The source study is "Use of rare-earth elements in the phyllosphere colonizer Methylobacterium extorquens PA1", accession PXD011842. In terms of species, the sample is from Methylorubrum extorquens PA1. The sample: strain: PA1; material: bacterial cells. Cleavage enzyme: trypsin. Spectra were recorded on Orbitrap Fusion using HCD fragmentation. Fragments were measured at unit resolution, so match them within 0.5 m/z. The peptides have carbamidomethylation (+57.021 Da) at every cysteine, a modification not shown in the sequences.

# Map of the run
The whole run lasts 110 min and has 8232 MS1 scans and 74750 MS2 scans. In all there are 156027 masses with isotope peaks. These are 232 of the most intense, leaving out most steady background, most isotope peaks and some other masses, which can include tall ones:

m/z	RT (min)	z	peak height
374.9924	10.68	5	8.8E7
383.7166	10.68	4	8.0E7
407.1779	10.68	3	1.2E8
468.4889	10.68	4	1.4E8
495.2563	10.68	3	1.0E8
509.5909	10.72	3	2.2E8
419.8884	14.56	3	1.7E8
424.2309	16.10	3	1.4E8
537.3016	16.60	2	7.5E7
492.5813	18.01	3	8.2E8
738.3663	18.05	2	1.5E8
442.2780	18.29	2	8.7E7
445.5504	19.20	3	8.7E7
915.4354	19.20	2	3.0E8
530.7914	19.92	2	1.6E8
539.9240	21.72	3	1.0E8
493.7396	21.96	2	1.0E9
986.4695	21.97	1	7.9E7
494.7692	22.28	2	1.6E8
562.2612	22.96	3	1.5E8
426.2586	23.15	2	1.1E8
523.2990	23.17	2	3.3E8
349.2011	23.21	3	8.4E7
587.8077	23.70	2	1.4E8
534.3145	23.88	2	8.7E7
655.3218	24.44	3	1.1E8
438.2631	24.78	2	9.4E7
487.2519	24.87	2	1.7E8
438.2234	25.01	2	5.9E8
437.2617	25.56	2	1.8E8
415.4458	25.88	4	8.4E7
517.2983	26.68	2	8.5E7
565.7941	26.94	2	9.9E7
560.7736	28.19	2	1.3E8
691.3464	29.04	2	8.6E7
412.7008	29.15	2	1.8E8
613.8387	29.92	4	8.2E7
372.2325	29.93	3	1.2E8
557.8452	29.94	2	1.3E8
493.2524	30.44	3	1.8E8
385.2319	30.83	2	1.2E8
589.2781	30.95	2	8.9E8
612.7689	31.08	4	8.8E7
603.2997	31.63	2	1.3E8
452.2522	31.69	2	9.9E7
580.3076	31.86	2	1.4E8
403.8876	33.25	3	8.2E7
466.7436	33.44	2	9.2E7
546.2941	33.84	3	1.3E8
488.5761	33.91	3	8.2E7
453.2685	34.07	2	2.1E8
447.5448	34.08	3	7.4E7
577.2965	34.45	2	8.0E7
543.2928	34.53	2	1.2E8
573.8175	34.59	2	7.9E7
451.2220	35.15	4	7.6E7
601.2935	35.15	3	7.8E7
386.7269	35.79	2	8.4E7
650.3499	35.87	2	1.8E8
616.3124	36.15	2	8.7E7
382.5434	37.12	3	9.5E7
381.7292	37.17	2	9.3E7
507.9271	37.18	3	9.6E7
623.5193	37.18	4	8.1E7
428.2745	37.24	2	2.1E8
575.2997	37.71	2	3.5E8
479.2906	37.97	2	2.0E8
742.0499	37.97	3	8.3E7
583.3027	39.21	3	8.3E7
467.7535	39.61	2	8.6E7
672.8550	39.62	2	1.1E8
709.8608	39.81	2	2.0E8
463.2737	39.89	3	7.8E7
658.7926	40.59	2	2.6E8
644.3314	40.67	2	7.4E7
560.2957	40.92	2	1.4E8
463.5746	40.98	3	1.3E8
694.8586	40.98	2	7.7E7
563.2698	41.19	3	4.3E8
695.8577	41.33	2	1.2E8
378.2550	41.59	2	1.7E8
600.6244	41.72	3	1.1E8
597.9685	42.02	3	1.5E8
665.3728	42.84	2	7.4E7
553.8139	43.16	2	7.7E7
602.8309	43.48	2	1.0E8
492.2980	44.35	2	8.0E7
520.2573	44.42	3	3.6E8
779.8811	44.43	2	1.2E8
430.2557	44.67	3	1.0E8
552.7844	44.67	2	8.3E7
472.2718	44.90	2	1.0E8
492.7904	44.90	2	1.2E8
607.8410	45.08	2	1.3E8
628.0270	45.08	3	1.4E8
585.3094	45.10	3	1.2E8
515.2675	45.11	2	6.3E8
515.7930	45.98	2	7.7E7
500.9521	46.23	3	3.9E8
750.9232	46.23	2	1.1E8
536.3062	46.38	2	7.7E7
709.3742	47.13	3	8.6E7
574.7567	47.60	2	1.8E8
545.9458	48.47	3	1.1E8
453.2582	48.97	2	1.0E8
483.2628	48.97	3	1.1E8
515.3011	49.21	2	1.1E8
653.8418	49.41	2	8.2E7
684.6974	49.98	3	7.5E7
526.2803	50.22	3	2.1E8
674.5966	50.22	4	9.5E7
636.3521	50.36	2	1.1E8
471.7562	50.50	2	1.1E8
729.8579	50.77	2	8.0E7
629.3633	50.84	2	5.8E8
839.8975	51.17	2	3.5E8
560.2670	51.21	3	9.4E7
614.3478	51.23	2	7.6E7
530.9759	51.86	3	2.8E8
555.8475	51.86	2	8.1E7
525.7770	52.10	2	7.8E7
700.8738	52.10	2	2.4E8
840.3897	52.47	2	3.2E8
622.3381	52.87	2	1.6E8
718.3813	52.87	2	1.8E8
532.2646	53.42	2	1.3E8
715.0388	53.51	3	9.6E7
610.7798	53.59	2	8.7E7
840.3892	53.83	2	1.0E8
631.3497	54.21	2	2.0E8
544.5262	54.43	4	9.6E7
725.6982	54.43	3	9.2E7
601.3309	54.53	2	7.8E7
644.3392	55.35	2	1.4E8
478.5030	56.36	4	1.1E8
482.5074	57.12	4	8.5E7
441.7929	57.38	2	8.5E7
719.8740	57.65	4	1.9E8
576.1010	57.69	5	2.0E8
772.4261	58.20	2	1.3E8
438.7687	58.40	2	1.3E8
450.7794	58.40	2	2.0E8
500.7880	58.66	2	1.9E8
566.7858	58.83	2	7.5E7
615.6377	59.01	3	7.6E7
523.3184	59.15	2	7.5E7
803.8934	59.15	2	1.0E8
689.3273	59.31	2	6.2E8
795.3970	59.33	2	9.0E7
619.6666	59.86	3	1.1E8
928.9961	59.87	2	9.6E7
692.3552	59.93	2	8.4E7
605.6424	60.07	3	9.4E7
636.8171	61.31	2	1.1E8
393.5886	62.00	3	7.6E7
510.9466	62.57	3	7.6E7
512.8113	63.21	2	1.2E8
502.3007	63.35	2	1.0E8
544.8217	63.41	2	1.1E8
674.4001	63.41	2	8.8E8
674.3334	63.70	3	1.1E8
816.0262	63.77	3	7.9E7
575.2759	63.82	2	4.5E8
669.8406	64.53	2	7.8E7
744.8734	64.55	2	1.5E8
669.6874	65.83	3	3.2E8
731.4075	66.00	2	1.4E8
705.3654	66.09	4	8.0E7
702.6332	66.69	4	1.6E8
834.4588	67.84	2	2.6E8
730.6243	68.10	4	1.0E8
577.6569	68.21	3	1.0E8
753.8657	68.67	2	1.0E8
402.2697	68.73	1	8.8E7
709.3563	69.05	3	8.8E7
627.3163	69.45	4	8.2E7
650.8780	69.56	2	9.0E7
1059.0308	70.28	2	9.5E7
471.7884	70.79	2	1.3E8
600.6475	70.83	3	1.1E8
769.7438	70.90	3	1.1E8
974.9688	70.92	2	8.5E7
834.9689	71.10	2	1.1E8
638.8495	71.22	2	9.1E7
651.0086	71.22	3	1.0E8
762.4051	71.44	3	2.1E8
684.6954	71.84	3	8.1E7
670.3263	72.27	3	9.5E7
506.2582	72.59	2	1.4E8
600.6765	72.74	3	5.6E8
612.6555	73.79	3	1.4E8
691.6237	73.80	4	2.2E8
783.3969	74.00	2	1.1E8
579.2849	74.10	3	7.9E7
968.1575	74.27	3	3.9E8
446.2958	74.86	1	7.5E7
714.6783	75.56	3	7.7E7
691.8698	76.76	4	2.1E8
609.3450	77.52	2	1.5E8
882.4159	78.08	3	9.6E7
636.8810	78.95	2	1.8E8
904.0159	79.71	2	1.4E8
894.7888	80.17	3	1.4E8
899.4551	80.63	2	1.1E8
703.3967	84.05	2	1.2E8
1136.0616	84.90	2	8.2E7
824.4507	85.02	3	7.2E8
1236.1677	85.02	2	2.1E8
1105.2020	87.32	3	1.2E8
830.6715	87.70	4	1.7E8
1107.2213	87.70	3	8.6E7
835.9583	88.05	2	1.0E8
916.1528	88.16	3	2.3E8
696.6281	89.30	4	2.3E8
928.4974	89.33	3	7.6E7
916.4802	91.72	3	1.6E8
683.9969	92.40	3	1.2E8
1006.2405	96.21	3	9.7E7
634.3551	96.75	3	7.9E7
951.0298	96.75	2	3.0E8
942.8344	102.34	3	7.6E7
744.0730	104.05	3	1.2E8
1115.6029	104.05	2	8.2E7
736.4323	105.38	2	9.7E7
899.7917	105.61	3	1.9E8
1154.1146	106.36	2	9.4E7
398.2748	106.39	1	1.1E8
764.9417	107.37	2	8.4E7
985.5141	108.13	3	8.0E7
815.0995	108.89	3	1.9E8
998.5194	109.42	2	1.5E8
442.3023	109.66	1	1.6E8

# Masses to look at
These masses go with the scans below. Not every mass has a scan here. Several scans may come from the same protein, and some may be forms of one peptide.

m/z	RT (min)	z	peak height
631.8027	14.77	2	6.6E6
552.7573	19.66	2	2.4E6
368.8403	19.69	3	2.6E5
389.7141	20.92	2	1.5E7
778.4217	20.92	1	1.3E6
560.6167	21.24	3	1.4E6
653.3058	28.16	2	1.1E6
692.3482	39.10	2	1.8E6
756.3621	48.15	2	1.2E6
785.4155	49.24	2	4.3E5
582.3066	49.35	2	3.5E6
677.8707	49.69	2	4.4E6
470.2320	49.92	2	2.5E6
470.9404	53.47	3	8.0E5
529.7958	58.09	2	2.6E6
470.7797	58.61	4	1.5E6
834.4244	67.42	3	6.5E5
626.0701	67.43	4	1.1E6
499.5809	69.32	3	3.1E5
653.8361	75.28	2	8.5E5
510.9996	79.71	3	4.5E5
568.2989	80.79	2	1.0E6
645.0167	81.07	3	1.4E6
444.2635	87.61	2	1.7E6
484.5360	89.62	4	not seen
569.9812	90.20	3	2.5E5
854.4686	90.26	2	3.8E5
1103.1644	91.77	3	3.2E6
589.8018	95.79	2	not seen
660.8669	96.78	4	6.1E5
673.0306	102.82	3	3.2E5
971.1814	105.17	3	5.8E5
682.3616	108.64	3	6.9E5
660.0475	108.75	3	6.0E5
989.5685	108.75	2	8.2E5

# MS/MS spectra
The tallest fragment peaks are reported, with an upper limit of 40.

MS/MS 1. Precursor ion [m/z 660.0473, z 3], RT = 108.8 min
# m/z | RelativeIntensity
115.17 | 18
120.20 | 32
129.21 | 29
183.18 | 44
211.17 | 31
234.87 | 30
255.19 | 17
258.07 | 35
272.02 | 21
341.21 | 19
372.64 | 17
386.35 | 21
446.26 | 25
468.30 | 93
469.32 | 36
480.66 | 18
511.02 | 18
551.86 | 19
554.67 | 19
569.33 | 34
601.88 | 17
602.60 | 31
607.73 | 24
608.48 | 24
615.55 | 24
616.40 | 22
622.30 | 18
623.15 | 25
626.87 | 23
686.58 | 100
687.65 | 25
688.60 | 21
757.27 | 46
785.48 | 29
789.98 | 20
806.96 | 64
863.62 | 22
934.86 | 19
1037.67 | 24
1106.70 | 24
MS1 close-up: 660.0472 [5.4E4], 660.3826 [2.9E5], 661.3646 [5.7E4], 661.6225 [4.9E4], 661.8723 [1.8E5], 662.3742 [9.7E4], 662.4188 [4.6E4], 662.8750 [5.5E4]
Top hit: (carb)-LPLVGLVHSSFVAFPVPR
P(correct): 0.35
Next best: none
Protein: Cytochrome b (BK022_01660, A0A1S1P505, Methylorubrum extorquens), if the peptide is right
Fragment assignments:
mz,ion
120.20,immonium F
129.21,a(1)
234.87,y(4)++
255.19,y(2)-NH3
272.02,y(2)
468.30,y(4)
469.32,y(4) M+1
480.66,b(9)++
615.55,y(5)
622.30,y(11)++
686.58,y(6)
687.65,y(6) M+1
757.27,y(14)++
785.48,y(7)
1106.70,y(10)

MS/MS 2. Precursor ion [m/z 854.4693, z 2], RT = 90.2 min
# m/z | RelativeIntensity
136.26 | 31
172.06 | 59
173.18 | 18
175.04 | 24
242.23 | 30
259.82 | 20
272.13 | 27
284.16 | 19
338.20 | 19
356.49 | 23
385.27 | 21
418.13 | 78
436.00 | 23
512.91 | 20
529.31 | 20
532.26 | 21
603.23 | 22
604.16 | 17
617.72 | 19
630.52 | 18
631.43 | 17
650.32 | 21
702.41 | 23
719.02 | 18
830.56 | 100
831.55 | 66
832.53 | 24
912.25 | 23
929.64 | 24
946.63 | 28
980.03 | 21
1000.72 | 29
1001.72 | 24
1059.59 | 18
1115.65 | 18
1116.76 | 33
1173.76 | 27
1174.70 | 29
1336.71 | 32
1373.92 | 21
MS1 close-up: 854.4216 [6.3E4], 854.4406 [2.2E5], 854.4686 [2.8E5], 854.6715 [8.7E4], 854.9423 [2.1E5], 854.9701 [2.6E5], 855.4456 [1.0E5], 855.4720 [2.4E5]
Top hit: TASLGYDAVSLTAALVR
P(correct): 0.99
Next best: none
Protein: Putative extracellular ligand-binding receptor (TK0001_6051, A0A2N9AZ63, Methylorubrum extorquens)
Fragment assignments:
mz,ion
136.26,immonium Y
175.04,y(1)
242.23,b(3)-H2O
529.31,y(5)
630.52,y(6)
830.56,y(8)
831.55,y(8) M+1
929.64,y(9)
1000.72,y(10)
1115.65,y(11)

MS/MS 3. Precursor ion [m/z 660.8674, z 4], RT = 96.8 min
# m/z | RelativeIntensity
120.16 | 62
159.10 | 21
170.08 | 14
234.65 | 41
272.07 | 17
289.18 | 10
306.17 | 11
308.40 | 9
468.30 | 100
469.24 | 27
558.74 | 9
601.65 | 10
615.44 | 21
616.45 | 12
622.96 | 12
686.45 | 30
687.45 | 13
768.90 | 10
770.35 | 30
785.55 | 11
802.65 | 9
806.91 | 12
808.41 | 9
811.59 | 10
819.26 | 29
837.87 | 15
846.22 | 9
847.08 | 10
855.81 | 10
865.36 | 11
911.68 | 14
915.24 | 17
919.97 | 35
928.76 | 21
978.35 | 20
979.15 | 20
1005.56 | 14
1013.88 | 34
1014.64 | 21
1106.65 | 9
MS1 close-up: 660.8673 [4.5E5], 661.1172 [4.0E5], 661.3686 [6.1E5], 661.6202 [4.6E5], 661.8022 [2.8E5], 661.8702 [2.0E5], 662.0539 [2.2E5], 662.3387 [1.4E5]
Top hit: WFESRLPLVGLVHSSFVAFPVPR
P(correct): 0.90
Next best: none
Protein: Cytochrome b (BK022_01660, A0A1S1P505, Methylorubrum extorquens)
Fragment assignments:
mz,ion
120.16,immonium F
159.10,immonium W
234.65,y(4)++
272.07,y(2)
306.17,a(2)
308.40,y(5)++
468.30,y(4)
469.24,y(4) M+1
615.44,y(5)
686.45,y(6)
687.45,y(6) M+1
785.55,y(7)
802.65,b(14)-H2O++
806.91,y(15)++
811.59,b(14)++
819.26,b(6) or y(22)+++
846.22,b(15)-H2O++
911.68,y(17)++
919.97,b(16)-H2O++ or b(16)-NH3++
928.76,b(16)++
978.35,b(17)++
1013.88,b(18)++
1106.65,y(10)

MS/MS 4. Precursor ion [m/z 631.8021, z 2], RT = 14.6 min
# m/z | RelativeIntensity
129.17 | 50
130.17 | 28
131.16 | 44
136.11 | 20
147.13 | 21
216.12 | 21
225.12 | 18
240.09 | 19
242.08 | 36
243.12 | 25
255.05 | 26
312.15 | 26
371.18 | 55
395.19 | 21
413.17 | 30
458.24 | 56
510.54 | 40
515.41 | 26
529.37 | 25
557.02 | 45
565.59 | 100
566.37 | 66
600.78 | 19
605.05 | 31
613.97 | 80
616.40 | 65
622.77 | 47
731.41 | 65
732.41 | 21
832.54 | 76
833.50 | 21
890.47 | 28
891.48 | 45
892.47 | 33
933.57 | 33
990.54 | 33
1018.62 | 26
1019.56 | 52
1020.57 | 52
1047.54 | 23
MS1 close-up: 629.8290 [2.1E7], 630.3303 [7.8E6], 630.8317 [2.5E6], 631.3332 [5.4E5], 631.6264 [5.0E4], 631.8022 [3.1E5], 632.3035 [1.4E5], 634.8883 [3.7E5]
Top hit: GGTGGTTDSASPVR
P(correct): 0.99
Next best: none
Protein: Uncharacterized protein (KEC54_26645, A0AAX3WEB6, Methylorubrum extorquens)
Fragment assignments:
mz,ion
216.12,b(3)
255.05,b(4)-H2O
312.15,b(5)-H2O
371.18,y(3)
413.17,b(6)-H2O
458.24,y(4)
529.37,y(5)
616.40,y(6)
622.77,precursor-H2O++
731.41,y(7)
732.41,y(7) M+1
832.54,y(8)
833.50,y(8) M+1
933.57,y(9)
990.54,y(10)
1047.54,y(11)

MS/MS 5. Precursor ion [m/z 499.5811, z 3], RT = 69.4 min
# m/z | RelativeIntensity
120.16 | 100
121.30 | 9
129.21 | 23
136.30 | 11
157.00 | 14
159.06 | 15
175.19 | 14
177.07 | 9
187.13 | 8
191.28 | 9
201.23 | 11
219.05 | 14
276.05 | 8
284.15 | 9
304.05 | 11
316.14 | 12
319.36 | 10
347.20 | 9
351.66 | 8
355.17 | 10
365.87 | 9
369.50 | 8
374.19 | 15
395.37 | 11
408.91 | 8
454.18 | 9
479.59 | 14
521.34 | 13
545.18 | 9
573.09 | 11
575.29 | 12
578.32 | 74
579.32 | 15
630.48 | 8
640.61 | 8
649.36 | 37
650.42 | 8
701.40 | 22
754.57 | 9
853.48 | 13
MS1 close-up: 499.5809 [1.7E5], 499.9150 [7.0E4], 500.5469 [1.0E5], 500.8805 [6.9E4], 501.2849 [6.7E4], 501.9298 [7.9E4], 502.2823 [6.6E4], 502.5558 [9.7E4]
Top hit: FAAPDAAGFAGFAQR
P(correct): 0.99
Next best: none
Protein: Putative extracellular ligand-binding receptor (TK0001_6051, A0A2N9AZ63, Methylorubrum extorquens)
Fragment assignments:
mz,ion
120.16,immonium F
175.19,y(1)
219.05,b(2)
351.66,b(8)++
374.19,y(3)
521.34,y(4)
578.32,y(5)
579.32,y(5) M+1
649.36,y(6)
650.42,y(6) M+1
701.40,b(8)
853.48,y(8)

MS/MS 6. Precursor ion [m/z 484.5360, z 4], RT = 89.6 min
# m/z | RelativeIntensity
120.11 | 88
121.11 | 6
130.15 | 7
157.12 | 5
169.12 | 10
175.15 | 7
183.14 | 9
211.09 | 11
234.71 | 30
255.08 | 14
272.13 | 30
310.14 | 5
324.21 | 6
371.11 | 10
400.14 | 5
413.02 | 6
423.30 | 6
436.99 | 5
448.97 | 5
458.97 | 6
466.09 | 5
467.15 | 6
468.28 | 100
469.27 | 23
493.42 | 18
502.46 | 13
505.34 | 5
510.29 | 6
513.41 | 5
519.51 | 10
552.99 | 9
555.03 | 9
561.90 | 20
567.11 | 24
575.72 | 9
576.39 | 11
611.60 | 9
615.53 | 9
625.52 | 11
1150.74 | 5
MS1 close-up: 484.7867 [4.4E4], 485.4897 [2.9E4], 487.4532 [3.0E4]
Against scan 3, the neutral mass is about 705.33 Da lighter. The peaks in common include scan 3's y(2), y(4), y(4)++ and y(5). Shifted by that mass, divided by the ion's charge: scan 3's b(14)++ to 458.97 (b(9)++ here), b(17)++ to 625.52 (b(12)++ here).
Top hit: LPLVGLVHSSFVAFPVPR
P(correct): 0.99
Next best: none
Protein: Cytochrome b (BK022_01660, A0A1S1P505, Methylorubrum extorquens)
Fragment assignments:
mz,ion
120.11,immonium F
157.12,y(1)-H2O
175.15,y(1)
183.14,a(2)
211.09,b(2)
234.71,y(4)++
255.08,y(2)-NH3
272.13,y(2)
324.21,b(3)
371.11,y(3)
423.30,b(4)
458.97,b(9)++
468.28,y(4)
469.27,y(4) M+1
493.42,b(10)-H2O++
502.46,b(10)++
510.29,y(9)++
575.72,b(11)++ or y(16)+++
615.53,y(5)
625.52,b(12)++
1150.74,b(11)

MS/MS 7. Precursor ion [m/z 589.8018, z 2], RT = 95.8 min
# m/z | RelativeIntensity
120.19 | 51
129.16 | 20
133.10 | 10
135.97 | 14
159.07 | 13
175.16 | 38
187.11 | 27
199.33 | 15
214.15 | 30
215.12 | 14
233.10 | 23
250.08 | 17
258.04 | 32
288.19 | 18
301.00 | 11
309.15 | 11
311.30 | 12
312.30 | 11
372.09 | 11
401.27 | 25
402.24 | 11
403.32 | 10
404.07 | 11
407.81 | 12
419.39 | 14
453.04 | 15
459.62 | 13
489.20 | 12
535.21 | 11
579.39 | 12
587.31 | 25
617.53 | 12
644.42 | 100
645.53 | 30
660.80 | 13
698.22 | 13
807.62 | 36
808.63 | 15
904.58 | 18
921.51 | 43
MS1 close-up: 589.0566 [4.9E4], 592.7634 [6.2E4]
Top hit: (carb)-DVNYGWLLR
P(correct): 0.85
Next best: none
Protein: Cytochrome b (BK022_01660, A0A1S1P505, Methylorubrum extorquens)
Fragment assignments:
mz,ion
135.97,immonium Y
175.16,y(1)
258.04,b(2)
288.19,y(2)
372.09,b(3)
401.27,y(3)
535.21,b(4)
587.31,y(4)
644.42,y(5)
645.53,y(5) M+1
807.62,y(6)
808.63,y(6) M+1
921.51,y(7)

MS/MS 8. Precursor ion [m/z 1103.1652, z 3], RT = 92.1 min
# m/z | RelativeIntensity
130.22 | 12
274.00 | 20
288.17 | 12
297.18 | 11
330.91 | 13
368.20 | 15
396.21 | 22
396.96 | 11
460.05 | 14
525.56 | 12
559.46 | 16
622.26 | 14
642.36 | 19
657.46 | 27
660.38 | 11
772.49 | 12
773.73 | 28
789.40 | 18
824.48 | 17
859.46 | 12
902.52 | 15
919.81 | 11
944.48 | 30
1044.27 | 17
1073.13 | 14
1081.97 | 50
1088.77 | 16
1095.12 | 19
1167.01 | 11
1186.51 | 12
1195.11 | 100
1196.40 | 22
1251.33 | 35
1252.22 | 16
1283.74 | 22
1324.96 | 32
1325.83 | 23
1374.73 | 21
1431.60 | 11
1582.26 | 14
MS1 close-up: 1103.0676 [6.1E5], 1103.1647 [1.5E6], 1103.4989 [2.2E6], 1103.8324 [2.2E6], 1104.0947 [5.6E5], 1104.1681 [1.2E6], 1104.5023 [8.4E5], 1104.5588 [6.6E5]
Top hit: TGDSAEVFIGDESIGVLADDKEDGDDSFTFR
P(correct): 0.90
Next best: none
Protein: DUF3126 family protein (BK022_08640, A0A1S1P720, Methylorubrum extorquens)
Fragment assignments:
mz,ion
274.00,b(3)
330.91,b(7)++
642.36,b(7)-H2O
657.46,y(5)
660.38,b(7)
772.49,y(6)
773.73,y(13)++
789.40,b(16)++ or b(8)-H2O
902.52,b(9)-H2O
944.48,y(8)
1044.27,y(19)++
1251.33,y(23)++
1324.96,y(24)++
1431.60,y(12)

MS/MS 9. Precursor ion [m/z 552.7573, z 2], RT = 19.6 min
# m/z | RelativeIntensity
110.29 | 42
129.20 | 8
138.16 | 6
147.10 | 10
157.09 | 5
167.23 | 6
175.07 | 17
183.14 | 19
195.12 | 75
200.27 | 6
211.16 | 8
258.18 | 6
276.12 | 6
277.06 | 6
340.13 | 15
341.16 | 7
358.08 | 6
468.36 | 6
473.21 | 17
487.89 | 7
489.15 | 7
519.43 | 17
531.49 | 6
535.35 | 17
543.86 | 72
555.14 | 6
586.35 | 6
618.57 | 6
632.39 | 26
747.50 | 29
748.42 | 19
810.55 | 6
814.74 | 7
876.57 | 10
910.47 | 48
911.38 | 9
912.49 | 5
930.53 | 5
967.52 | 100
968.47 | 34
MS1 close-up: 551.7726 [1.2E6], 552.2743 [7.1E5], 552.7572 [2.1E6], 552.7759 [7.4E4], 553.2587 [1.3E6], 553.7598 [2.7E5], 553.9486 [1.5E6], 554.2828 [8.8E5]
Top hit: HGYDLSGAER
P(correct): 0.99
Next best: none
Protein: Beta-lactamase hydrolase-like protein phosphatase-like domain-containing protein (TK0001_4868, A0A2N9AVV8, Methylorubrum extorquens)
Fragment assignments:
mz,ion
157.09,y(1)-H2O
167.23,a(2)
175.07,y(1)
195.12,b(2)
340.13,b(3)-H2O
473.21,b(4)
519.43,y(5)
543.86,precursor-H2O++
586.35,b(5)
632.39,y(6)
747.50,y(7)
910.47,y(8)
911.38,y(8) M+1
930.53,b(9)
967.52,y(9)
968.47,y(9) M+1

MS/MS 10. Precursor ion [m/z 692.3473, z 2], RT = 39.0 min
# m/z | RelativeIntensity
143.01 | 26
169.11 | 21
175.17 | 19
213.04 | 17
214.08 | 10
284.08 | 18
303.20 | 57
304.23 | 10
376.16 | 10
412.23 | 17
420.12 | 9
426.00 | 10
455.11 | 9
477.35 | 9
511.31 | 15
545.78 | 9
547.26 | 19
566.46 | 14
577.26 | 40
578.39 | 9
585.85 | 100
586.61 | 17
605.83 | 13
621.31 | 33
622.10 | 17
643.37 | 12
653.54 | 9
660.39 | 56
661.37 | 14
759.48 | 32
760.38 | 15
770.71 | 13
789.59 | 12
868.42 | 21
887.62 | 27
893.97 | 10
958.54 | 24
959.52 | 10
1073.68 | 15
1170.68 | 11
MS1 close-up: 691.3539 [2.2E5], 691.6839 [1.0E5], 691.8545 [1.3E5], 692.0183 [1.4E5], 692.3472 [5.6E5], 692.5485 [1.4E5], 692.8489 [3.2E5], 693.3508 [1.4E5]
Top hit: AAAPDAQVLEDQR
P(correct): 0.99
Next best: none
Protein: DUF808 domain-containing protein (KEC54_09945, A0AAX3WJR8, Methylorubrum extorquens)
Fragment assignments:
mz,ion
143.01,b(2)
175.17,y(1)
303.20,y(2)
547.26,y(4)
585.85,y(10)++
621.31,y(11)++
643.37,y(5)-NH3
660.39,y(5)
661.37,y(5) M+1
759.48,y(6)
760.38,y(6) M+1
887.62,y(7)
958.54,y(8)
959.52,y(8) M+1
1073.68,y(9)
1170.68,y(10)

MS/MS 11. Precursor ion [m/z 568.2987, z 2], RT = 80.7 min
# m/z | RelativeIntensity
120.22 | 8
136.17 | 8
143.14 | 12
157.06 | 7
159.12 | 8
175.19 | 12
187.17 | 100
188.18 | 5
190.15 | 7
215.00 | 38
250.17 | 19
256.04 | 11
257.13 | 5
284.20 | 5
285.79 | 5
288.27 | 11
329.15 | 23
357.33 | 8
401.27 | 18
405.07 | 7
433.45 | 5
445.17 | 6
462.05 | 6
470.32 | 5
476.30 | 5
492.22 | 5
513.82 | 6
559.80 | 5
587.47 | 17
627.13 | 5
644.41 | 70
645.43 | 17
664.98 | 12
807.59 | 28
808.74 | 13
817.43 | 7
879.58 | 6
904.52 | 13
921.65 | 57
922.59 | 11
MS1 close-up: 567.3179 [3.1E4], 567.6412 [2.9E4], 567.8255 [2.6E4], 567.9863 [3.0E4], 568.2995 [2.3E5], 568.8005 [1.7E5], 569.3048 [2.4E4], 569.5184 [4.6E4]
Against scan 7, the neutral mass is about 43.01 Da lighter. Shared peaks include that scan's y(1), y(2), y(3), y(4), y(5), y(6) and y(7). Shifted by that mass: that scan's b(2) to 215.00, b(3) to 329.15, b(4) to 492.22.
Top hit: DVNYGWLLR
P(correct): 0.99
Next best: none
Protein: Cytochrome b (BK022_01660, A0A1S1P505, Methylorubrum extorquens)
Fragment assignments:
mz,ion
136.17,immonium Y
157.06,y(1)-H2O
159.12,immonium W
175.19,y(1)
187.17,a(2)
215.00,b(2)
288.27,y(2)
329.15,b(3)
401.27,y(3)
492.22,b(4)
587.47,y(4)
644.41,y(5)
645.43,y(5) M+1
807.59,y(6)
808.74,y(6) M+1
904.52,y(7)-NH3
921.65,y(7)
922.59,y(7) M+1

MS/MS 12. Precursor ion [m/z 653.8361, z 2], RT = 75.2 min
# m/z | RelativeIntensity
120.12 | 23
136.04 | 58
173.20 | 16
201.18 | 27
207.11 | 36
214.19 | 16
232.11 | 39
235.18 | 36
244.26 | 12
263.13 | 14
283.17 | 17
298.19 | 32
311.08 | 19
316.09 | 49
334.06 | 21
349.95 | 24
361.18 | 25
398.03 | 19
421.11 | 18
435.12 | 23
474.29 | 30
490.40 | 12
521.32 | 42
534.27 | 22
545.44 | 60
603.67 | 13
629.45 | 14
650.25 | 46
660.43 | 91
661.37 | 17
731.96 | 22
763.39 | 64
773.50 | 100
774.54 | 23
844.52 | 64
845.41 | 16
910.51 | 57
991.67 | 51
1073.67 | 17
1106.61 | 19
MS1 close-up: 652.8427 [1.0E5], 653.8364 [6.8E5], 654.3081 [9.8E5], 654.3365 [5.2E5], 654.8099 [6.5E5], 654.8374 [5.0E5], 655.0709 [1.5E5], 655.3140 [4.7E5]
Top hit: LSDFALDALEGR
P(correct): 0.99
Next best: none
Protein: Class II aldolase/adducin family protein (KEC54_27220, A0AAX3WJ00, Methylorubrum extorquens)
Fragment assignments:
mz,ion
120.12,immonium F
173.20,a(2)
201.18,b(2)
214.19,y(2)-H2O
232.11,y(2)
298.19,b(3)-H2O
316.09,b(3)
361.18,y(3)
474.29,y(4)
534.27,b(5)
545.44,y(5)
629.45,b(6)-H2O
660.43,y(6)
661.37,y(6) M+1
773.50,y(7)
774.54,y(7) M+1
844.52,y(8)
845.41,y(8) M+1
991.67,y(9)
1106.61,y(10)

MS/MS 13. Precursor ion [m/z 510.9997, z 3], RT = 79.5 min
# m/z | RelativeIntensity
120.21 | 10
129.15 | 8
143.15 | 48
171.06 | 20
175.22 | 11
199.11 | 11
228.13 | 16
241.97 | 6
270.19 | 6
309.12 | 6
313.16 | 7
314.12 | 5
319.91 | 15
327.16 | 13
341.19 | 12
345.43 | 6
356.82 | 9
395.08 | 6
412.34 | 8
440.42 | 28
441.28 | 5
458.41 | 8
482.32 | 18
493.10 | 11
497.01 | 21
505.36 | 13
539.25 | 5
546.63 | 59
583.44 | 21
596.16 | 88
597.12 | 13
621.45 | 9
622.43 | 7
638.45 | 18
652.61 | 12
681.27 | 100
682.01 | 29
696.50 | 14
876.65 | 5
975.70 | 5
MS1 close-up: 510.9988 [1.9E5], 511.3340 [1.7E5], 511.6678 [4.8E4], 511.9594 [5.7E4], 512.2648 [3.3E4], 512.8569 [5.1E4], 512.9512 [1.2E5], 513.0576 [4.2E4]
Top hit: GLGLVVLGAIPPLRR
P(correct): 0.99
Next best: none
Protein: FAD-dependent monooxygenase (KEC54_21995, A0AAX3WEY8, Methylorubrum extorquens)
Fragment assignments:
mz,ion
143.15,a(2)
171.06,b(2)
175.22,y(1)
228.13,b(3)
270.19,b(6)++
319.91,y(5)++
327.16,b(7)++
341.19,b(4)
440.42,b(5) or y(8)++
497.01,y(9)++
505.36,precursor-H2O+++
539.25,b(6)
546.63,y(10)++
596.16,y(11)++
621.45,y(5)-NH3
638.45,y(5)
652.61,y(12)++ or b(7)
681.27,y(13)++
975.70,y(9)-NH3

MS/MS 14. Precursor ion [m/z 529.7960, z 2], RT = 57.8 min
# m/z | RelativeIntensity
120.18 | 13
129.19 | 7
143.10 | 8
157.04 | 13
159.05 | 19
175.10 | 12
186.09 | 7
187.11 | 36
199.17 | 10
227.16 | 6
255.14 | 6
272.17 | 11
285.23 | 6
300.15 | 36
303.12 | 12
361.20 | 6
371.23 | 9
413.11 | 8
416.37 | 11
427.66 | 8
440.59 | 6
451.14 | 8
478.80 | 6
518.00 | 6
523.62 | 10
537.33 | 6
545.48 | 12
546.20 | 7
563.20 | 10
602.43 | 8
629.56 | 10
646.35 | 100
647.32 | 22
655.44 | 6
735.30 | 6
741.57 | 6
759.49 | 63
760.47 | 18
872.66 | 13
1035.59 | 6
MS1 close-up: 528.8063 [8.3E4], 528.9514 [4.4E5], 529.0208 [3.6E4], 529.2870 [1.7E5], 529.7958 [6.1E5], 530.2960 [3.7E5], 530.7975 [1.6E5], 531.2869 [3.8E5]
Top hit: DAILTELQR
P(correct): 0.99
Next best: none
Protein: Acyl carrier protein (KEC54_07640, A0AAX3WIS1, Methylorubrum extorquens)
Fragment assignments:
mz,ion
157.04,y(1)-H2O
159.05,a(2)
175.10,y(1)
187.11,b(2)
272.17,a(3)
285.23,y(2)-H2O
300.15,b(3)
303.12,y(2)
371.23,y(6)-H2O++
413.11,b(4)
416.37,y(3)
545.48,y(4)
646.35,y(5)
647.32,y(5) M+1
741.57,y(6)-H2O
759.49,y(6)
760.47,y(6) M+1
872.66,y(7)

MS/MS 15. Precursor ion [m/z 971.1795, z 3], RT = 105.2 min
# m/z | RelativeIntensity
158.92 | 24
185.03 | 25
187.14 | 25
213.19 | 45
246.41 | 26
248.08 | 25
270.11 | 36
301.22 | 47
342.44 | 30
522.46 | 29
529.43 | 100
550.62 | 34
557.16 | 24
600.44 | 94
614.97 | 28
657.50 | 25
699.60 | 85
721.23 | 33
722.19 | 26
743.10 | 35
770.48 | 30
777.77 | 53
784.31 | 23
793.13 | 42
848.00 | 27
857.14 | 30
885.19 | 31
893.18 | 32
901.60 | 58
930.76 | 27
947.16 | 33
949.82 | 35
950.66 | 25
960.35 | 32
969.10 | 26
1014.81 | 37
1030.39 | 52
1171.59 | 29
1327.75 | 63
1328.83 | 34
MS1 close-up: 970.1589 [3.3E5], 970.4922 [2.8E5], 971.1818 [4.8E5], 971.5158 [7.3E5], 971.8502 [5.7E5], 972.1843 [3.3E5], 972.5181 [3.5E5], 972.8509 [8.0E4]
Top hit: GVIAGGGAQADALFVPDTAEGLMAVAPALTK
P(correct): 0.90
Next best: none
Fragment assignments:
mz,ion
248.08,y(2)
270.11,b(3)
529.43,y(5)
600.44,y(6)
614.97,b(14)++
699.60,y(7)
770.48,y(8) or b(17)++
784.31,y(16)-H2O++ or y(16)-NH3++
793.13,y(16)++
901.60,y(9)
949.82,b(21)++
1014.81,y(10)
1327.75,b(15)
1328.83,b(15) M+1

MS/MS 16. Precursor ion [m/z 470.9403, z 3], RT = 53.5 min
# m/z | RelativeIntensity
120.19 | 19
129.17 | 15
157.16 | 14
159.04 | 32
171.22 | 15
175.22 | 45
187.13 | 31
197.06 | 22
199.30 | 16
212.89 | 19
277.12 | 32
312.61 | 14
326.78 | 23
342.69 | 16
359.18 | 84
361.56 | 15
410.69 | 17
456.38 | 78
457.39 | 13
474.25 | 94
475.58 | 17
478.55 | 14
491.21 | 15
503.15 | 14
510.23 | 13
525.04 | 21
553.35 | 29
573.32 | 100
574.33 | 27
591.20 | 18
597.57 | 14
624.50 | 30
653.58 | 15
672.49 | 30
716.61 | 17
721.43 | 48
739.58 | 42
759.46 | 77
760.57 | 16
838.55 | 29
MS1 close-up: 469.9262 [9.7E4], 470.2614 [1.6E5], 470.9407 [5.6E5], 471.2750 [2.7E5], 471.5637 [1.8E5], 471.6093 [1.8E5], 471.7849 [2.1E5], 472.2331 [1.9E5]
Top hit: GRLEPVSVVDLAR
P(correct): 0.99
Next best: none
Protein: Arabinose ABC transporter permease (BK022_07700, A0A1S1P7K4, Methylorubrum extorquens)
Fragment assignments:
mz,ion
157.16,y(1)-H2O
175.22,y(1)
197.06,b(2)-NH3
277.12,b(5)++
326.78,b(6)++
359.18,y(3)
456.38,b(4)
457.39,b(4) M+1
474.25,y(4)
478.55,y(9)++
553.35,b(5)
573.32,y(5)
574.33,y(5) M+1
672.49,y(6)
739.58,b(7)
759.46,y(7)
760.57,y(7) M+1
838.55,b(8)

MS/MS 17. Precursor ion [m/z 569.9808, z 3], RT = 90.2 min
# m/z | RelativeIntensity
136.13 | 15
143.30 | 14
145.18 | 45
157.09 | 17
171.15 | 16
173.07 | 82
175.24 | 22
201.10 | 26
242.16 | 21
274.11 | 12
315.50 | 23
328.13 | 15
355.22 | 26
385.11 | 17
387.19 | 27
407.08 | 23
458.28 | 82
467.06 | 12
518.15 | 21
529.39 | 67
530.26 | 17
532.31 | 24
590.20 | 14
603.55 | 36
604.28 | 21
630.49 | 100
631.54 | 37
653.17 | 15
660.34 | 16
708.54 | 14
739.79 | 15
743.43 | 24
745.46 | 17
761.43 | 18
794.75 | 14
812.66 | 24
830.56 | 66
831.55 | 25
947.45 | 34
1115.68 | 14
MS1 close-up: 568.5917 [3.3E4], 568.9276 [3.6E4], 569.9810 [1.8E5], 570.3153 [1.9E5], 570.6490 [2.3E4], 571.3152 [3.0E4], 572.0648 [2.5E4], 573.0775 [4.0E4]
The same neutral mass as scan 2, in a different charge state and at about the same time. The peaks in common include that scan's y(1), y(5), y(6), y(8) and y(11).
Top hit: TASLGYDAVSLTAALVR
P(correct): 0.99
Next best: none
Protein: Putative extracellular ligand-binding receptor (TK0001_6051, A0A2N9AZ63, Methylorubrum extorquens)
Fragment assignments:
mz,ion
136.13,immonium Y
145.18,a(2)
157.09,y(1)-H2O
173.07,b(2)
175.24,y(1)
242.16,b(3)-H2O
274.11,y(2)
355.22,b(4)-H2O
387.19,y(3)
458.28,y(4)
529.39,y(5)
530.26,y(5) M+1
590.20,b(12)++
630.49,y(6)
631.54,y(6) M+1
743.43,y(7)
761.43,b(8)-H2O
830.56,y(8)
831.55,y(8) M+1
947.45,b(10)-H2O
1115.68,y(11)

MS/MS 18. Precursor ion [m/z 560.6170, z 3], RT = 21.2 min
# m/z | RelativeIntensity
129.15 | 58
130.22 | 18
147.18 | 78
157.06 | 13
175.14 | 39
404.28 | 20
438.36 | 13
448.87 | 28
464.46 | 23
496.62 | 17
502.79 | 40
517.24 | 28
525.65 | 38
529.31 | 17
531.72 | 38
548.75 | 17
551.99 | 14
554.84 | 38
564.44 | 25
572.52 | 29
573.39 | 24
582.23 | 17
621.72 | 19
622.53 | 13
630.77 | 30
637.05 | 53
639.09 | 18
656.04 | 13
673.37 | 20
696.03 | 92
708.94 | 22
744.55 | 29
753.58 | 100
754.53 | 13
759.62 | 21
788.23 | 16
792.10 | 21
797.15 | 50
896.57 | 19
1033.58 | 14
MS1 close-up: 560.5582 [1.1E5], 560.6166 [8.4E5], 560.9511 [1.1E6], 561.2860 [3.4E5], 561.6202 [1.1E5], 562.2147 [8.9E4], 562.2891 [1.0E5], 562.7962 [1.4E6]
Top hit: SSDTQQHHELLSAVK
P(correct): 0.99
Next best: none
Protein: Uncharacterized protein (BK022_04905, A0A1S1PA94, Methylorubrum extorquens)
Fragment assignments:
mz,ion
129.15,y(1)-H2O
147.18,y(1)
157.06,b(2)-H2O
175.14,b(2)
404.28,y(4)
448.87,y(8)++
464.46,y(12)+++
502.79,y(13)+++
525.65,b(9)++
531.72,y(14)+++
554.84,precursor-H2O+++
572.52,y(10)-H2O++
582.23,b(10)++
639.09,b(11)++
673.37,b(12)-H2O++
696.03,y(12)++
708.94,b(13)-H2O++
744.55,y(13)-H2O++
753.58,y(13)++
759.62,y(7)
797.15,y(14)++
896.57,y(8)
1033.58,y(9)

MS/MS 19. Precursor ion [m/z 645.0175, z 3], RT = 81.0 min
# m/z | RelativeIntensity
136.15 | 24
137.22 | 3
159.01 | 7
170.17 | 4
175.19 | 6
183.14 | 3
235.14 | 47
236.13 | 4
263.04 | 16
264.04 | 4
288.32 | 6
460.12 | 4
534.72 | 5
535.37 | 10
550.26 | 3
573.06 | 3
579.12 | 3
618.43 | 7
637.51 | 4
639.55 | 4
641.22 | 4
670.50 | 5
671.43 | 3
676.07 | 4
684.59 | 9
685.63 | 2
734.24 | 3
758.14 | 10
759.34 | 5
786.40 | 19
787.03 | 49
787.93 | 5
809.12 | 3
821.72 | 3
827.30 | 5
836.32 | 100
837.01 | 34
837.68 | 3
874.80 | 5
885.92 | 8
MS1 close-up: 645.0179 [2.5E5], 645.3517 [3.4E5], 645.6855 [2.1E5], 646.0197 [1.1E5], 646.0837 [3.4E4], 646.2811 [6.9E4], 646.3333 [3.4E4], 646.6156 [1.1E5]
Top hit: YVVGFSPDRELPIVWR
P(correct): 0.99
Next best: none
Protein: DUF808 domain-containing protein (KEC54_09945, A0AAX3WJR8, Methylorubrum extorquens)
Fragment assignments:
mz,ion
136.15,immonium Y
159.01,immonium W
175.19,y(1)
235.14,a(2)
263.04,b(2)
670.50,y(5)
684.59,y(11)++
758.14,y(12)++
786.40,y(13)++
836.32,y(14)++

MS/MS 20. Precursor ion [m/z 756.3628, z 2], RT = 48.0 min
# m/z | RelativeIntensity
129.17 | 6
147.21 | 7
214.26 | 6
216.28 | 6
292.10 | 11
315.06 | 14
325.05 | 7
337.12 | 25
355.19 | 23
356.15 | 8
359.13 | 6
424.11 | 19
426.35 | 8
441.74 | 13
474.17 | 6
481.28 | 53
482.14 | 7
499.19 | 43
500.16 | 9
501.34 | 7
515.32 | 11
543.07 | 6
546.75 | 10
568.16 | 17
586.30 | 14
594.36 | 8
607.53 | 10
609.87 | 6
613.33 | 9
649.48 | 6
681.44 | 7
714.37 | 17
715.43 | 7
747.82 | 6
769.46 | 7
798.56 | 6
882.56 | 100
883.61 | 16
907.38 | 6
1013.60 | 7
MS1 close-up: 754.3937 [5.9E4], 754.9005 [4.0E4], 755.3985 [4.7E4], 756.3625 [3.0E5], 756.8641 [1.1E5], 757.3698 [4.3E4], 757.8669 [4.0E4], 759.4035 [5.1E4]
Top hit: (pyro)-QVSGSGMPAGAAAEPAK
P(correct): 0.99
Next best: none
Protein: Cytochrome b (BK022_01660, A0A1S1P505, Methylorubrum extorquens)
Fragment assignments:
mz,ion
129.17,y(1)-H2O
147.21,y(1)
315.06,y(3)
337.12,b(4)-H2O
355.19,b(4)
424.11,b(5)-H2O
426.35,y(4)-H2O
441.74,y(10)++
481.28,b(6)-H2O
499.19,b(6)
500.16,b(6) M+1
515.32,y(5)
586.30,y(6)
613.33,b(7)-NH3
714.37,y(8)
715.43,y(8) M+1
882.56,y(10)
883.61,y(10) M+1
1013.60,y(11)

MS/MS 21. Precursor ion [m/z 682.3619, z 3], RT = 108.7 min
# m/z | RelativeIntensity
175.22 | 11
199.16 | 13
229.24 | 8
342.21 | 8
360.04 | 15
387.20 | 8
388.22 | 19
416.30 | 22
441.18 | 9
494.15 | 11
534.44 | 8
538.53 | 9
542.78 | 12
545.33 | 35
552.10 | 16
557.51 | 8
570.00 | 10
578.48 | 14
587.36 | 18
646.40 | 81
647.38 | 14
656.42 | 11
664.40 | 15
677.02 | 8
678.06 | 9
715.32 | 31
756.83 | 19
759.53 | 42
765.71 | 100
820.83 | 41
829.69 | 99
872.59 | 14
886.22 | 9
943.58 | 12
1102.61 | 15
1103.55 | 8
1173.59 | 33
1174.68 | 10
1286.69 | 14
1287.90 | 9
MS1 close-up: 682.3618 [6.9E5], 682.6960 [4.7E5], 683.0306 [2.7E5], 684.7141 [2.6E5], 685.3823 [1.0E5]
Compared with scan 14, the neutral mass is about 986.49 Da heavier. Shared peaks include scan 14's y(1), y(3), y(4), y(5), y(6) and y(7). Shifted by that mass: that scan's b(2) to 1173.59 (b(10) here), b(3) to 1286.69 (b(11) here).
Top hit: (fo)-MDLQTTIRDAILTELQR
P(correct): 0.70
Next best: none
Protein: Acyl carrier protein (KEC54_07640, A0AAX3WIS1, Methylorubrum extorquens), if the peptide is right
Fragment assignments:
mz,ion
175.22,y(1)
388.22,b(3)
416.30,y(3)
494.15,b(8)++
542.78,b(9)-H2O++
545.33,y(4)
552.10,b(9)++
578.48,b(10)-H2O++
587.36,b(10)++
646.40,y(5)
647.38,y(5) M+1
664.40,y(11)++
715.32,y(12)++
759.53,y(6)
765.71,y(13)++
829.69,y(14)++
872.59,y(7)
886.22,y(15)++
943.58,y(8) or y(16)++
1102.61,b(9)
1103.55,b(9) M+1
1173.59,b(10)
1174.68,b(10) M+1
1286.69,b(11)

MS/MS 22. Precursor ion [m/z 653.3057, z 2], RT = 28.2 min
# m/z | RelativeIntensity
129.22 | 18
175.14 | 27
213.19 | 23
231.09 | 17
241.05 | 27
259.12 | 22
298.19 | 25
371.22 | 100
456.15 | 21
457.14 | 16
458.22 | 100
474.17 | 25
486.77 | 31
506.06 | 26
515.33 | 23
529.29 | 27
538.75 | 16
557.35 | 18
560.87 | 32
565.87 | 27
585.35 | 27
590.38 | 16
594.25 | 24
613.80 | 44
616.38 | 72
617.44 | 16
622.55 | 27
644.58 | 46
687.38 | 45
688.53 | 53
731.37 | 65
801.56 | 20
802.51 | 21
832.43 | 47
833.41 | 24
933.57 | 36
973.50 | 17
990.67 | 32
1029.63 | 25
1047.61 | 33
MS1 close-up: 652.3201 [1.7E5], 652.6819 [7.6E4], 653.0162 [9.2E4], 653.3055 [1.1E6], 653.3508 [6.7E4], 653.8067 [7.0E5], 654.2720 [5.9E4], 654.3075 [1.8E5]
Relative to scan 4, this peptide measures about 43.01 Da heavier. The peaks in common include scan 4's y(4), y(5), y(6), y(7), y(8), y(9), y(10) and y(11). Shifted by that mass: scan 4's b(3) to 259.12.
Top hit: (carb)-GGTGGTTDSASPVR
P(correct): 0.85
Next best: none
Protein: Uncharacterized protein (KEC54_26645, A0AAX3WEB6, Methylorubrum extorquens)
Fragment assignments:
mz,ion
175.14,y(1)
231.09,a(3)
241.05,b(3)-H2O
259.12,b(3)
298.19,b(4)-H2O
371.22,y(3)
456.15,b(6)-H2O
458.22,y(4)
474.17,b(6)
515.33,y(11)-H2O++
529.29,y(5)
565.87,y(12)-H2O++
594.25,y(13)-H2O++
616.38,y(6)
617.44,y(6) M+1
644.58,precursor-H2O++
731.37,y(7)
832.43,y(8)
833.41,y(8) M+1
933.57,y(9)
973.50,y(10)-NH3
990.67,y(10)
1047.61,y(11)

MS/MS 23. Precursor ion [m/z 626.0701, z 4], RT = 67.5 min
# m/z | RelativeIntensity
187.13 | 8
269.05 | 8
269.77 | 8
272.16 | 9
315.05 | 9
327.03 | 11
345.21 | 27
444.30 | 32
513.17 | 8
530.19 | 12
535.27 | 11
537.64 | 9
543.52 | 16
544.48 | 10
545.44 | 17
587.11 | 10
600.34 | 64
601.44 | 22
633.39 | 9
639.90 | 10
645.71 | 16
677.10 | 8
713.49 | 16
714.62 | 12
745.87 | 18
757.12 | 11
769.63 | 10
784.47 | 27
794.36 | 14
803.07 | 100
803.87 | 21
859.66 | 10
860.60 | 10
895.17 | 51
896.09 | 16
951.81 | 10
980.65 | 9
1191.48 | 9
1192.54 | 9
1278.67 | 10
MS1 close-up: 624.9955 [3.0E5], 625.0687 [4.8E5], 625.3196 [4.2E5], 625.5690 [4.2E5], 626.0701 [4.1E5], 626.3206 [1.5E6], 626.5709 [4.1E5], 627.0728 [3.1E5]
Top hit: DAQVAMSHHDVSPNDIALGVVIGR
P(correct): 0.99
Next best: none
Protein: Arabinose ABC transporter permease (BK022_07700, A0A1S1P7K4, Methylorubrum extorquens)
Fragment assignments:
mz,ion
187.13,b(2)
272.16,y(5)++
315.05,b(3)
345.21,y(3)
444.30,y(4)
600.34,y(6)
601.44,y(6) M+1
639.90,b(12)++
713.49,y(7)
784.47,y(8)
803.07,b(15)++
859.66,b(16)++
895.17,b(17)++
951.81,b(18)++
1191.48,b(11)
1278.67,b(12)

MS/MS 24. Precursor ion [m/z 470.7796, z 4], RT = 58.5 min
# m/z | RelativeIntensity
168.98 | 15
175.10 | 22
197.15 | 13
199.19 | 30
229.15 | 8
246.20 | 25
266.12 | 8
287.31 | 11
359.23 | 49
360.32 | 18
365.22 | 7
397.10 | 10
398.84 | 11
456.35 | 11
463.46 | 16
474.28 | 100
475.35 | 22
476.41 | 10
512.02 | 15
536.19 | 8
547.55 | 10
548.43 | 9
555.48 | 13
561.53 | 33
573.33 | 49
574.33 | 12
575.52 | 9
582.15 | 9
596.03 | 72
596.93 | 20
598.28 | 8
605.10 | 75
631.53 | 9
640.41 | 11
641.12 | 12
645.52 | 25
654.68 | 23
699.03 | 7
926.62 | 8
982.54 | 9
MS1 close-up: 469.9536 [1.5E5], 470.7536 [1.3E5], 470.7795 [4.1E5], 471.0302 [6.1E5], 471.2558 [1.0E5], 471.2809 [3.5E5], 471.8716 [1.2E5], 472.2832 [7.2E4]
Relative to scan 16, the neutral mass is about 469.29 Da heavier. Recurring here: that scan's y(1), y(3), y(4) and y(5). Shifted by that mass, divided by the ion's charge: scan 16's b(5)++ to 512.02 (b(9)++ here), b(6)++ to 561.53 (b(10)++ here).
Top hit: LLDKGRLEPVSVVDLAR
P(correct): 0.99
Next best: none
Protein: Arabinose ABC transporter permease (BK022_07700, A0A1S1P7K4, Methylorubrum extorquens)
Fragment assignments:
mz,ion
175.10,y(1)
199.19,a(2)
229.15,y(2)-NH3
246.20,y(2)
287.31,y(5)++
359.23,y(3)
360.32,y(3) M+1
398.84,b(7)++
456.35,y(4)-H2O
463.46,b(8)++
474.28,y(4)
475.35,y(4) M+1
512.02,b(9)++
561.53,b(10)++
573.33,y(5)
574.33,y(5) M+1
596.03,b(11)-H2O++
605.10,b(11)++
645.52,b(12)-H2O++
654.68,b(12)++

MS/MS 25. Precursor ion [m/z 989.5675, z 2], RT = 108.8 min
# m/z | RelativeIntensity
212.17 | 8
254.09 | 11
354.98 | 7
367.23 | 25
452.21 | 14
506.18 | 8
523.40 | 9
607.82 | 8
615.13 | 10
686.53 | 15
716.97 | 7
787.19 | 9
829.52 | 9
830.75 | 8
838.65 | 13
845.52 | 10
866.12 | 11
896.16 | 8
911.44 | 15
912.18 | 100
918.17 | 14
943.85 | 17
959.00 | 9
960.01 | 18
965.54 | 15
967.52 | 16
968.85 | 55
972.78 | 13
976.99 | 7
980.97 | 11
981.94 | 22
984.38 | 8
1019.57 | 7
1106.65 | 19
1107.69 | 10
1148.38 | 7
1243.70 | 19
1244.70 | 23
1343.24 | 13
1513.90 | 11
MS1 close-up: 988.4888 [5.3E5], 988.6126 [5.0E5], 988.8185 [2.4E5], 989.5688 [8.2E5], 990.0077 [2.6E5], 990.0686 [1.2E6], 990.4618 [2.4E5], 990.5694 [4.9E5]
Against scan 6, this peptide measures about 43.01 Da heavier. Shared peaks include that scan's y(5). Moved by the same mass: scan 6's b(2) to 254.09, b(3) to 367.23.
Top hit: (carb)-LPLVGLVHSSFVAFPVPR
P(correct): 0.85
Next best: none
Protein: Cytochrome b (BK022_01660, A0A1S1P505, Methylorubrum extorquens)
Fragment assignments:
mz,ion
254.09,b(2)
367.23,b(3)
523.40,b(5)
615.13,y(5)
686.53,y(6)
911.44,y(17)++
1019.57,y(9)
1106.65,y(10)
1107.69,y(10) M+1
1243.70,y(11)

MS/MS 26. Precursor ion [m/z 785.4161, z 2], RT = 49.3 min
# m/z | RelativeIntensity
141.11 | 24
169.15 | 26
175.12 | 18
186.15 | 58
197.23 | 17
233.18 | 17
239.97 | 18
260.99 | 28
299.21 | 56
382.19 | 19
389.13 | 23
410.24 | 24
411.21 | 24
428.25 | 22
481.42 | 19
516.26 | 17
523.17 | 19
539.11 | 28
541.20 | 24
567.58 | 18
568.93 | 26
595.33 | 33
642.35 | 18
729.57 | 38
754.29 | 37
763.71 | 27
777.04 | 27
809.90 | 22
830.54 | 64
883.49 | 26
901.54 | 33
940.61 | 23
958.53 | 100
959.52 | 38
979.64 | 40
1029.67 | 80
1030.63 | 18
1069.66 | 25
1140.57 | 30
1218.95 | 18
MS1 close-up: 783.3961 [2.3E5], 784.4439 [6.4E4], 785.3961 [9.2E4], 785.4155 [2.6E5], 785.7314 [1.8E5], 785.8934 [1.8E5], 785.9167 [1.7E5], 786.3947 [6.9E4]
Top hit: EIGQLAGATSARPEVA
P(correct): 0.90
Next best: none
Protein: Protein-tyrosine phosphatase, low molecular weight (Mchl_1047, B7KNK6, Methylorubrum extorquens)
Fragment assignments:
mz,ion
410.24,b(4)-H2O
428.25,b(4)
523.17,b(5)-H2O
541.20,b(5)
595.33,b(6)-NH3
642.35,y(6)
729.57,y(7)
830.54,y(8)
883.49,y(9)-H2O
901.54,y(9)
940.61,y(10)-H2O
958.53,y(10)
959.52,y(10) M+1
1029.67,y(11)
1030.63,y(11) M+1

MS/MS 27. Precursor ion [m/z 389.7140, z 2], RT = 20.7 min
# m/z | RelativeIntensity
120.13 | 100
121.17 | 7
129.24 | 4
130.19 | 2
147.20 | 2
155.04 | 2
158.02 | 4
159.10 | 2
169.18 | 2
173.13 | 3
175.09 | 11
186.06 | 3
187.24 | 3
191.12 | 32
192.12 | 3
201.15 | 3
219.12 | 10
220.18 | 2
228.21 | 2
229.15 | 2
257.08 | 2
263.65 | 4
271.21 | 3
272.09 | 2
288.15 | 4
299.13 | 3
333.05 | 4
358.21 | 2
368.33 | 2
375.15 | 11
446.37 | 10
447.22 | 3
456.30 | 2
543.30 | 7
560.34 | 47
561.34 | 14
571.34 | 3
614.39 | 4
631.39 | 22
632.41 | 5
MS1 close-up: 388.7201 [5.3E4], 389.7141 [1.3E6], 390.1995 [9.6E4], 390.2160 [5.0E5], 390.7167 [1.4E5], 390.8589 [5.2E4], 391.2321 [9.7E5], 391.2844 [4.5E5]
Top hit: FANASIR
P(correct): 0.99
Next best: none
Protein: DUF3126 family protein (BK022_08640, A0A1S1P720, Methylorubrum extorquens)
Fragment assignments:
mz,ion
158.02,y(1)-NH3
175.09,y(1)
191.12,a(2)
201.15,b(2)-H2O
219.12,b(2)
271.21,y(2)-NH3
288.15,y(2)
333.05,b(3)
358.21,y(3)-NH3
375.15,y(3)
446.37,y(4)
447.22,y(4) M+1
543.30,y(5)-NH3
560.34,y(5)
561.34,y(5) M+1
614.39,y(6)-NH3
631.39,y(6)
632.41,y(6) M+1

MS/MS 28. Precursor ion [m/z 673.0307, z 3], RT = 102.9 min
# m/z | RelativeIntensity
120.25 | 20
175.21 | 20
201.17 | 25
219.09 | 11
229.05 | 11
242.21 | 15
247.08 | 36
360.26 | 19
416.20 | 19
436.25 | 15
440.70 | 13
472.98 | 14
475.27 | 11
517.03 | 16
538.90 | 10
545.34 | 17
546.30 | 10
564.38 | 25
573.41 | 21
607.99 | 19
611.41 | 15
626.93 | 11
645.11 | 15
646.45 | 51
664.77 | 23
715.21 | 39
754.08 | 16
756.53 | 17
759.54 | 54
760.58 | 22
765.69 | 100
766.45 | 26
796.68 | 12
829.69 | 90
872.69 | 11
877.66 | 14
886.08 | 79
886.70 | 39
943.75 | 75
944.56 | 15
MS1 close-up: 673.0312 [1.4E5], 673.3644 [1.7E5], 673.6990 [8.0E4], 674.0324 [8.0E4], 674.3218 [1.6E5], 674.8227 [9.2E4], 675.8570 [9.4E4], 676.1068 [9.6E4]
Compared with scan 14, the neutral mass is about 958.49 Da heavier. The peaks in common include that scan's y(1), y(3), y(4), y(5), y(6) and y(7).
Top hit: MDLQTTIRDAILTELQR
P(correct): 0.99
Next best: none
Protein: Acyl carrier protein (KEC54_07640, A0AAX3WIS1, Methylorubrum extorquens)
Fragment assignments:
mz,ion
175.21,y(1)
219.09,a(2)
229.05,b(2)-H2O
247.08,b(2)
360.26,b(3)
416.20,y(3)
545.34,y(4)
564.38,b(10)-H2O++
573.41,b(10)++
607.99,y(10)++
646.45,y(5)
664.77,y(11)++
715.21,y(12)++
756.53,y(13)-H2O++
759.54,y(6)
760.58,y(6) M+1
765.69,y(13)++
829.69,y(14)++
872.69,y(7)
886.08,y(15)++
943.75,y(16)++

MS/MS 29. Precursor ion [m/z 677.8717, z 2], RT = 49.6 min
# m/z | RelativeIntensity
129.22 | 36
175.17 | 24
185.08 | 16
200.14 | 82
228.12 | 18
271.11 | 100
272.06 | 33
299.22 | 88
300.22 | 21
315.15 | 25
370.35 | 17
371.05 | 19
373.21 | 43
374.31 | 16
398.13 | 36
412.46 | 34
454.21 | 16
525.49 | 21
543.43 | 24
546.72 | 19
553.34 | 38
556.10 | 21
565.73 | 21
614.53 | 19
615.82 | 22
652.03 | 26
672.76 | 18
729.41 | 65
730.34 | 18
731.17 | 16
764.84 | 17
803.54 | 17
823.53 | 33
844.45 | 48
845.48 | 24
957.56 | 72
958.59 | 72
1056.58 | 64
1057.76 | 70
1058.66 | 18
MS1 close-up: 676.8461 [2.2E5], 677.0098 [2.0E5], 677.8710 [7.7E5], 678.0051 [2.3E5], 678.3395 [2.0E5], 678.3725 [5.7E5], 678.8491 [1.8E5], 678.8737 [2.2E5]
Top hit: AAGVVIDDAAVTPR
P(correct): 0.99
Next best: none
Protein: DUF808 domain-containing protein (KEC54_09945, A0AAX3WJR8, Methylorubrum extorquens)
Fragment assignments:
mz,ion
175.17,y(1)
200.14,b(3)
299.22,b(4)
370.35,a(5)
373.21,y(3)
398.13,b(5)
454.21,y(4)-H2O
543.43,y(5)
614.53,y(6)
729.41,y(7)
730.34,y(7) M+1
844.45,y(8)
845.48,y(8) M+1
957.56,y(9)
1056.58,y(10)

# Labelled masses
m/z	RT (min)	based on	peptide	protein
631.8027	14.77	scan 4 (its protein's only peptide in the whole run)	GGTGGTTDSASPVR	Uncharacterized protein (A0AAX3WEB6) (rests on one peptide)
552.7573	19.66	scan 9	HGYDLSGAER	Beta-lactamase hydrolase-like protein phosphatase-like domain-containing protein (A0A2N9AVV8)
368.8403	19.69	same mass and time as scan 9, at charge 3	HGYDLSGAER	Beta-lactamase hydrolase-like protein phosphatase-like domain-containing protein (A0A2N9AVV8)
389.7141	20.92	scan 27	FANASIR	DUF3126 family protein (A0A1S1P720)
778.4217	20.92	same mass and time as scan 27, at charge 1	FANASIR	DUF3126 family protein (A0A1S1P720)
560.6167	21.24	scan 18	SSDTQQHHELLSAVK	Uncharacterized protein (A0A1S1PA94)
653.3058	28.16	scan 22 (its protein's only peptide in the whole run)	(carb)-GGTGGTTDSASPVR	Uncharacterized protein (A0AAX3WEB6) (rests on one peptide)
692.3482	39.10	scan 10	AAAPDAQVLEDQR	DUF808 domain-containing protein (A0AAX3WJR8)
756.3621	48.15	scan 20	(pyro)-QVSGSGMPAGAAAEPAK	Cytochrome b (A0A1S1P505)
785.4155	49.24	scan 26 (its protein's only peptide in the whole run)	EIGQLAGATSARPEVA	Protein-tyrosine phosphatase, low molecular weight (B7KNK6) (rests on one peptide)
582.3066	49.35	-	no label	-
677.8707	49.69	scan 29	AAGVVIDDAAVTPR	DUF808 domain-containing protein (A0AAX3WJR8)
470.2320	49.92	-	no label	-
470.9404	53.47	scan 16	GRLEPVSVVDLAR	Arabinose ABC transporter permease (A0A1S1P7K4)
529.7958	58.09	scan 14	DAILTELQR	Acyl carrier protein (A0AAX3WIS1)
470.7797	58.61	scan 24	LLDKGRLEPVSVVDLAR	Arabinose ABC transporter permease (A0A1S1P7K4)
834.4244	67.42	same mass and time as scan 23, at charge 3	DAQVAMSHHDVSPNDIALGVVIGR	Arabinose ABC transporter permease (A0A1S1P7K4)
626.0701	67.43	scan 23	DAQVAMSHHDVSPNDIALGVVIGR	Arabinose ABC transporter permease (A0A1S1P7K4)
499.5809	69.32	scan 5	FAAPDAAGFAGFAQR	Putative extracellular ligand-binding receptor (A0A2N9AZ63)
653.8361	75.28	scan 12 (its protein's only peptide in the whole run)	LSDFALDALEGR	Class II aldolase/adducin family protein (A0AAX3WJ00) (rests on one peptide)
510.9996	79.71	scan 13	GLGLVVLGAIPPLRR	FAD-dependent monooxygenase (A0AAX3WEY8)
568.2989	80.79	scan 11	DVNYGWLLR	Cytochrome b (A0A1S1P505)
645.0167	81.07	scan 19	YVVGFSPDRELPIVWR	DUF808 domain-containing protein (A0AAX3WJR8)
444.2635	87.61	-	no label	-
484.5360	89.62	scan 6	LPLVGLVHSSFVAFPVPR	Cytochrome b (A0A1S1P505)
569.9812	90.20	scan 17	TASLGYDAVSLTAALVR	Putative extracellular ligand-binding receptor (A0A2N9AZ63)
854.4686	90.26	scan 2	TASLGYDAVSLTAALVR	Putative extracellular ligand-binding receptor (A0A2N9AZ63)
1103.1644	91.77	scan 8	TGDSAEVFIGDESIGVLADDKEDGDDSFTFR	DUF3126 family protein (A0A1S1P720)
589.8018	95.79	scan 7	(carb)-DVNYGWLLR	Cytochrome b (A0A1S1P505)
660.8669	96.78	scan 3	WFESRLPLVGLVHSSFVAFPVPR	Cytochrome b (A0A1S1P505)
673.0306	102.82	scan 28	MDLQTTIRDAILTELQR	Acyl carrier protein (A0AAX3WIS1)
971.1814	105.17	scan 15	GVIAGGGAQADALFVPDTAEGLMAVAPALTK	-
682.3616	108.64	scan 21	(fo)-MDLQTTIRDAILTELQR (uncertain)	Acyl carrier protein (A0AAX3WIS1), if the peptide is right
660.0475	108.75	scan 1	(carb)-LPLVGLVHSSFVAFPVPR (only a guess)	Cytochrome b (A0A1S1P505), if the peptide is right
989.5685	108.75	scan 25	(carb)-LPLVGLVHSSFVAFPVPR	Cytochrome b (A0A1S1P505)

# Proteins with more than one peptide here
- Scans 2, 5 and 17: 2 peptides of Putative extracellular ligand-binding receptor (TK0001_6051, A0A2N9AZ63, Methylorubrum extorquens). These scans cover residues 299-313 and 325-341 of its 403 residues.
- Scans 3, 6, 7, 11, 20 and 25: 4 peptides of Cytochrome b (BK022_01660, A0A1S1P505, Methylorubrum extorquens). These scans cover residues 19-41, 88-96 and 412-428 of its 430 residues. Scan 1 may belong here too.
- Scans 8 and 27: 2 peptides of DUF3126 family protein (BK022_08640, A0A1S1P720, Methylorubrum extorquens). These scans cover residues 17-23 and 29-59 of its 71 residues.
- Scans 10, 19 and 29: 3 peptides of DUF808 domain-containing protein (KEC54_09945, A0AAX3WJR8, Methylorubrum extorquens). These scans cover residues 37-66 and 133-145 of its 330 residues.
- Scans 14 and 28: 2 peptides of Acyl carrier protein (KEC54_07640, A0AAX3WIS1, Methylorubrum extorquens). These scans cover residues 1-17 of its 59 residues. Scan 21 may belong here too.
- Scans 16, 23 and 24: 3 peptides of Arabinose ABC transporter permease (BK022_07700, A0A1S1P7K4, Methylorubrum extorquens). These scans cover residues 16-39 and 236-252 of its 444 residues.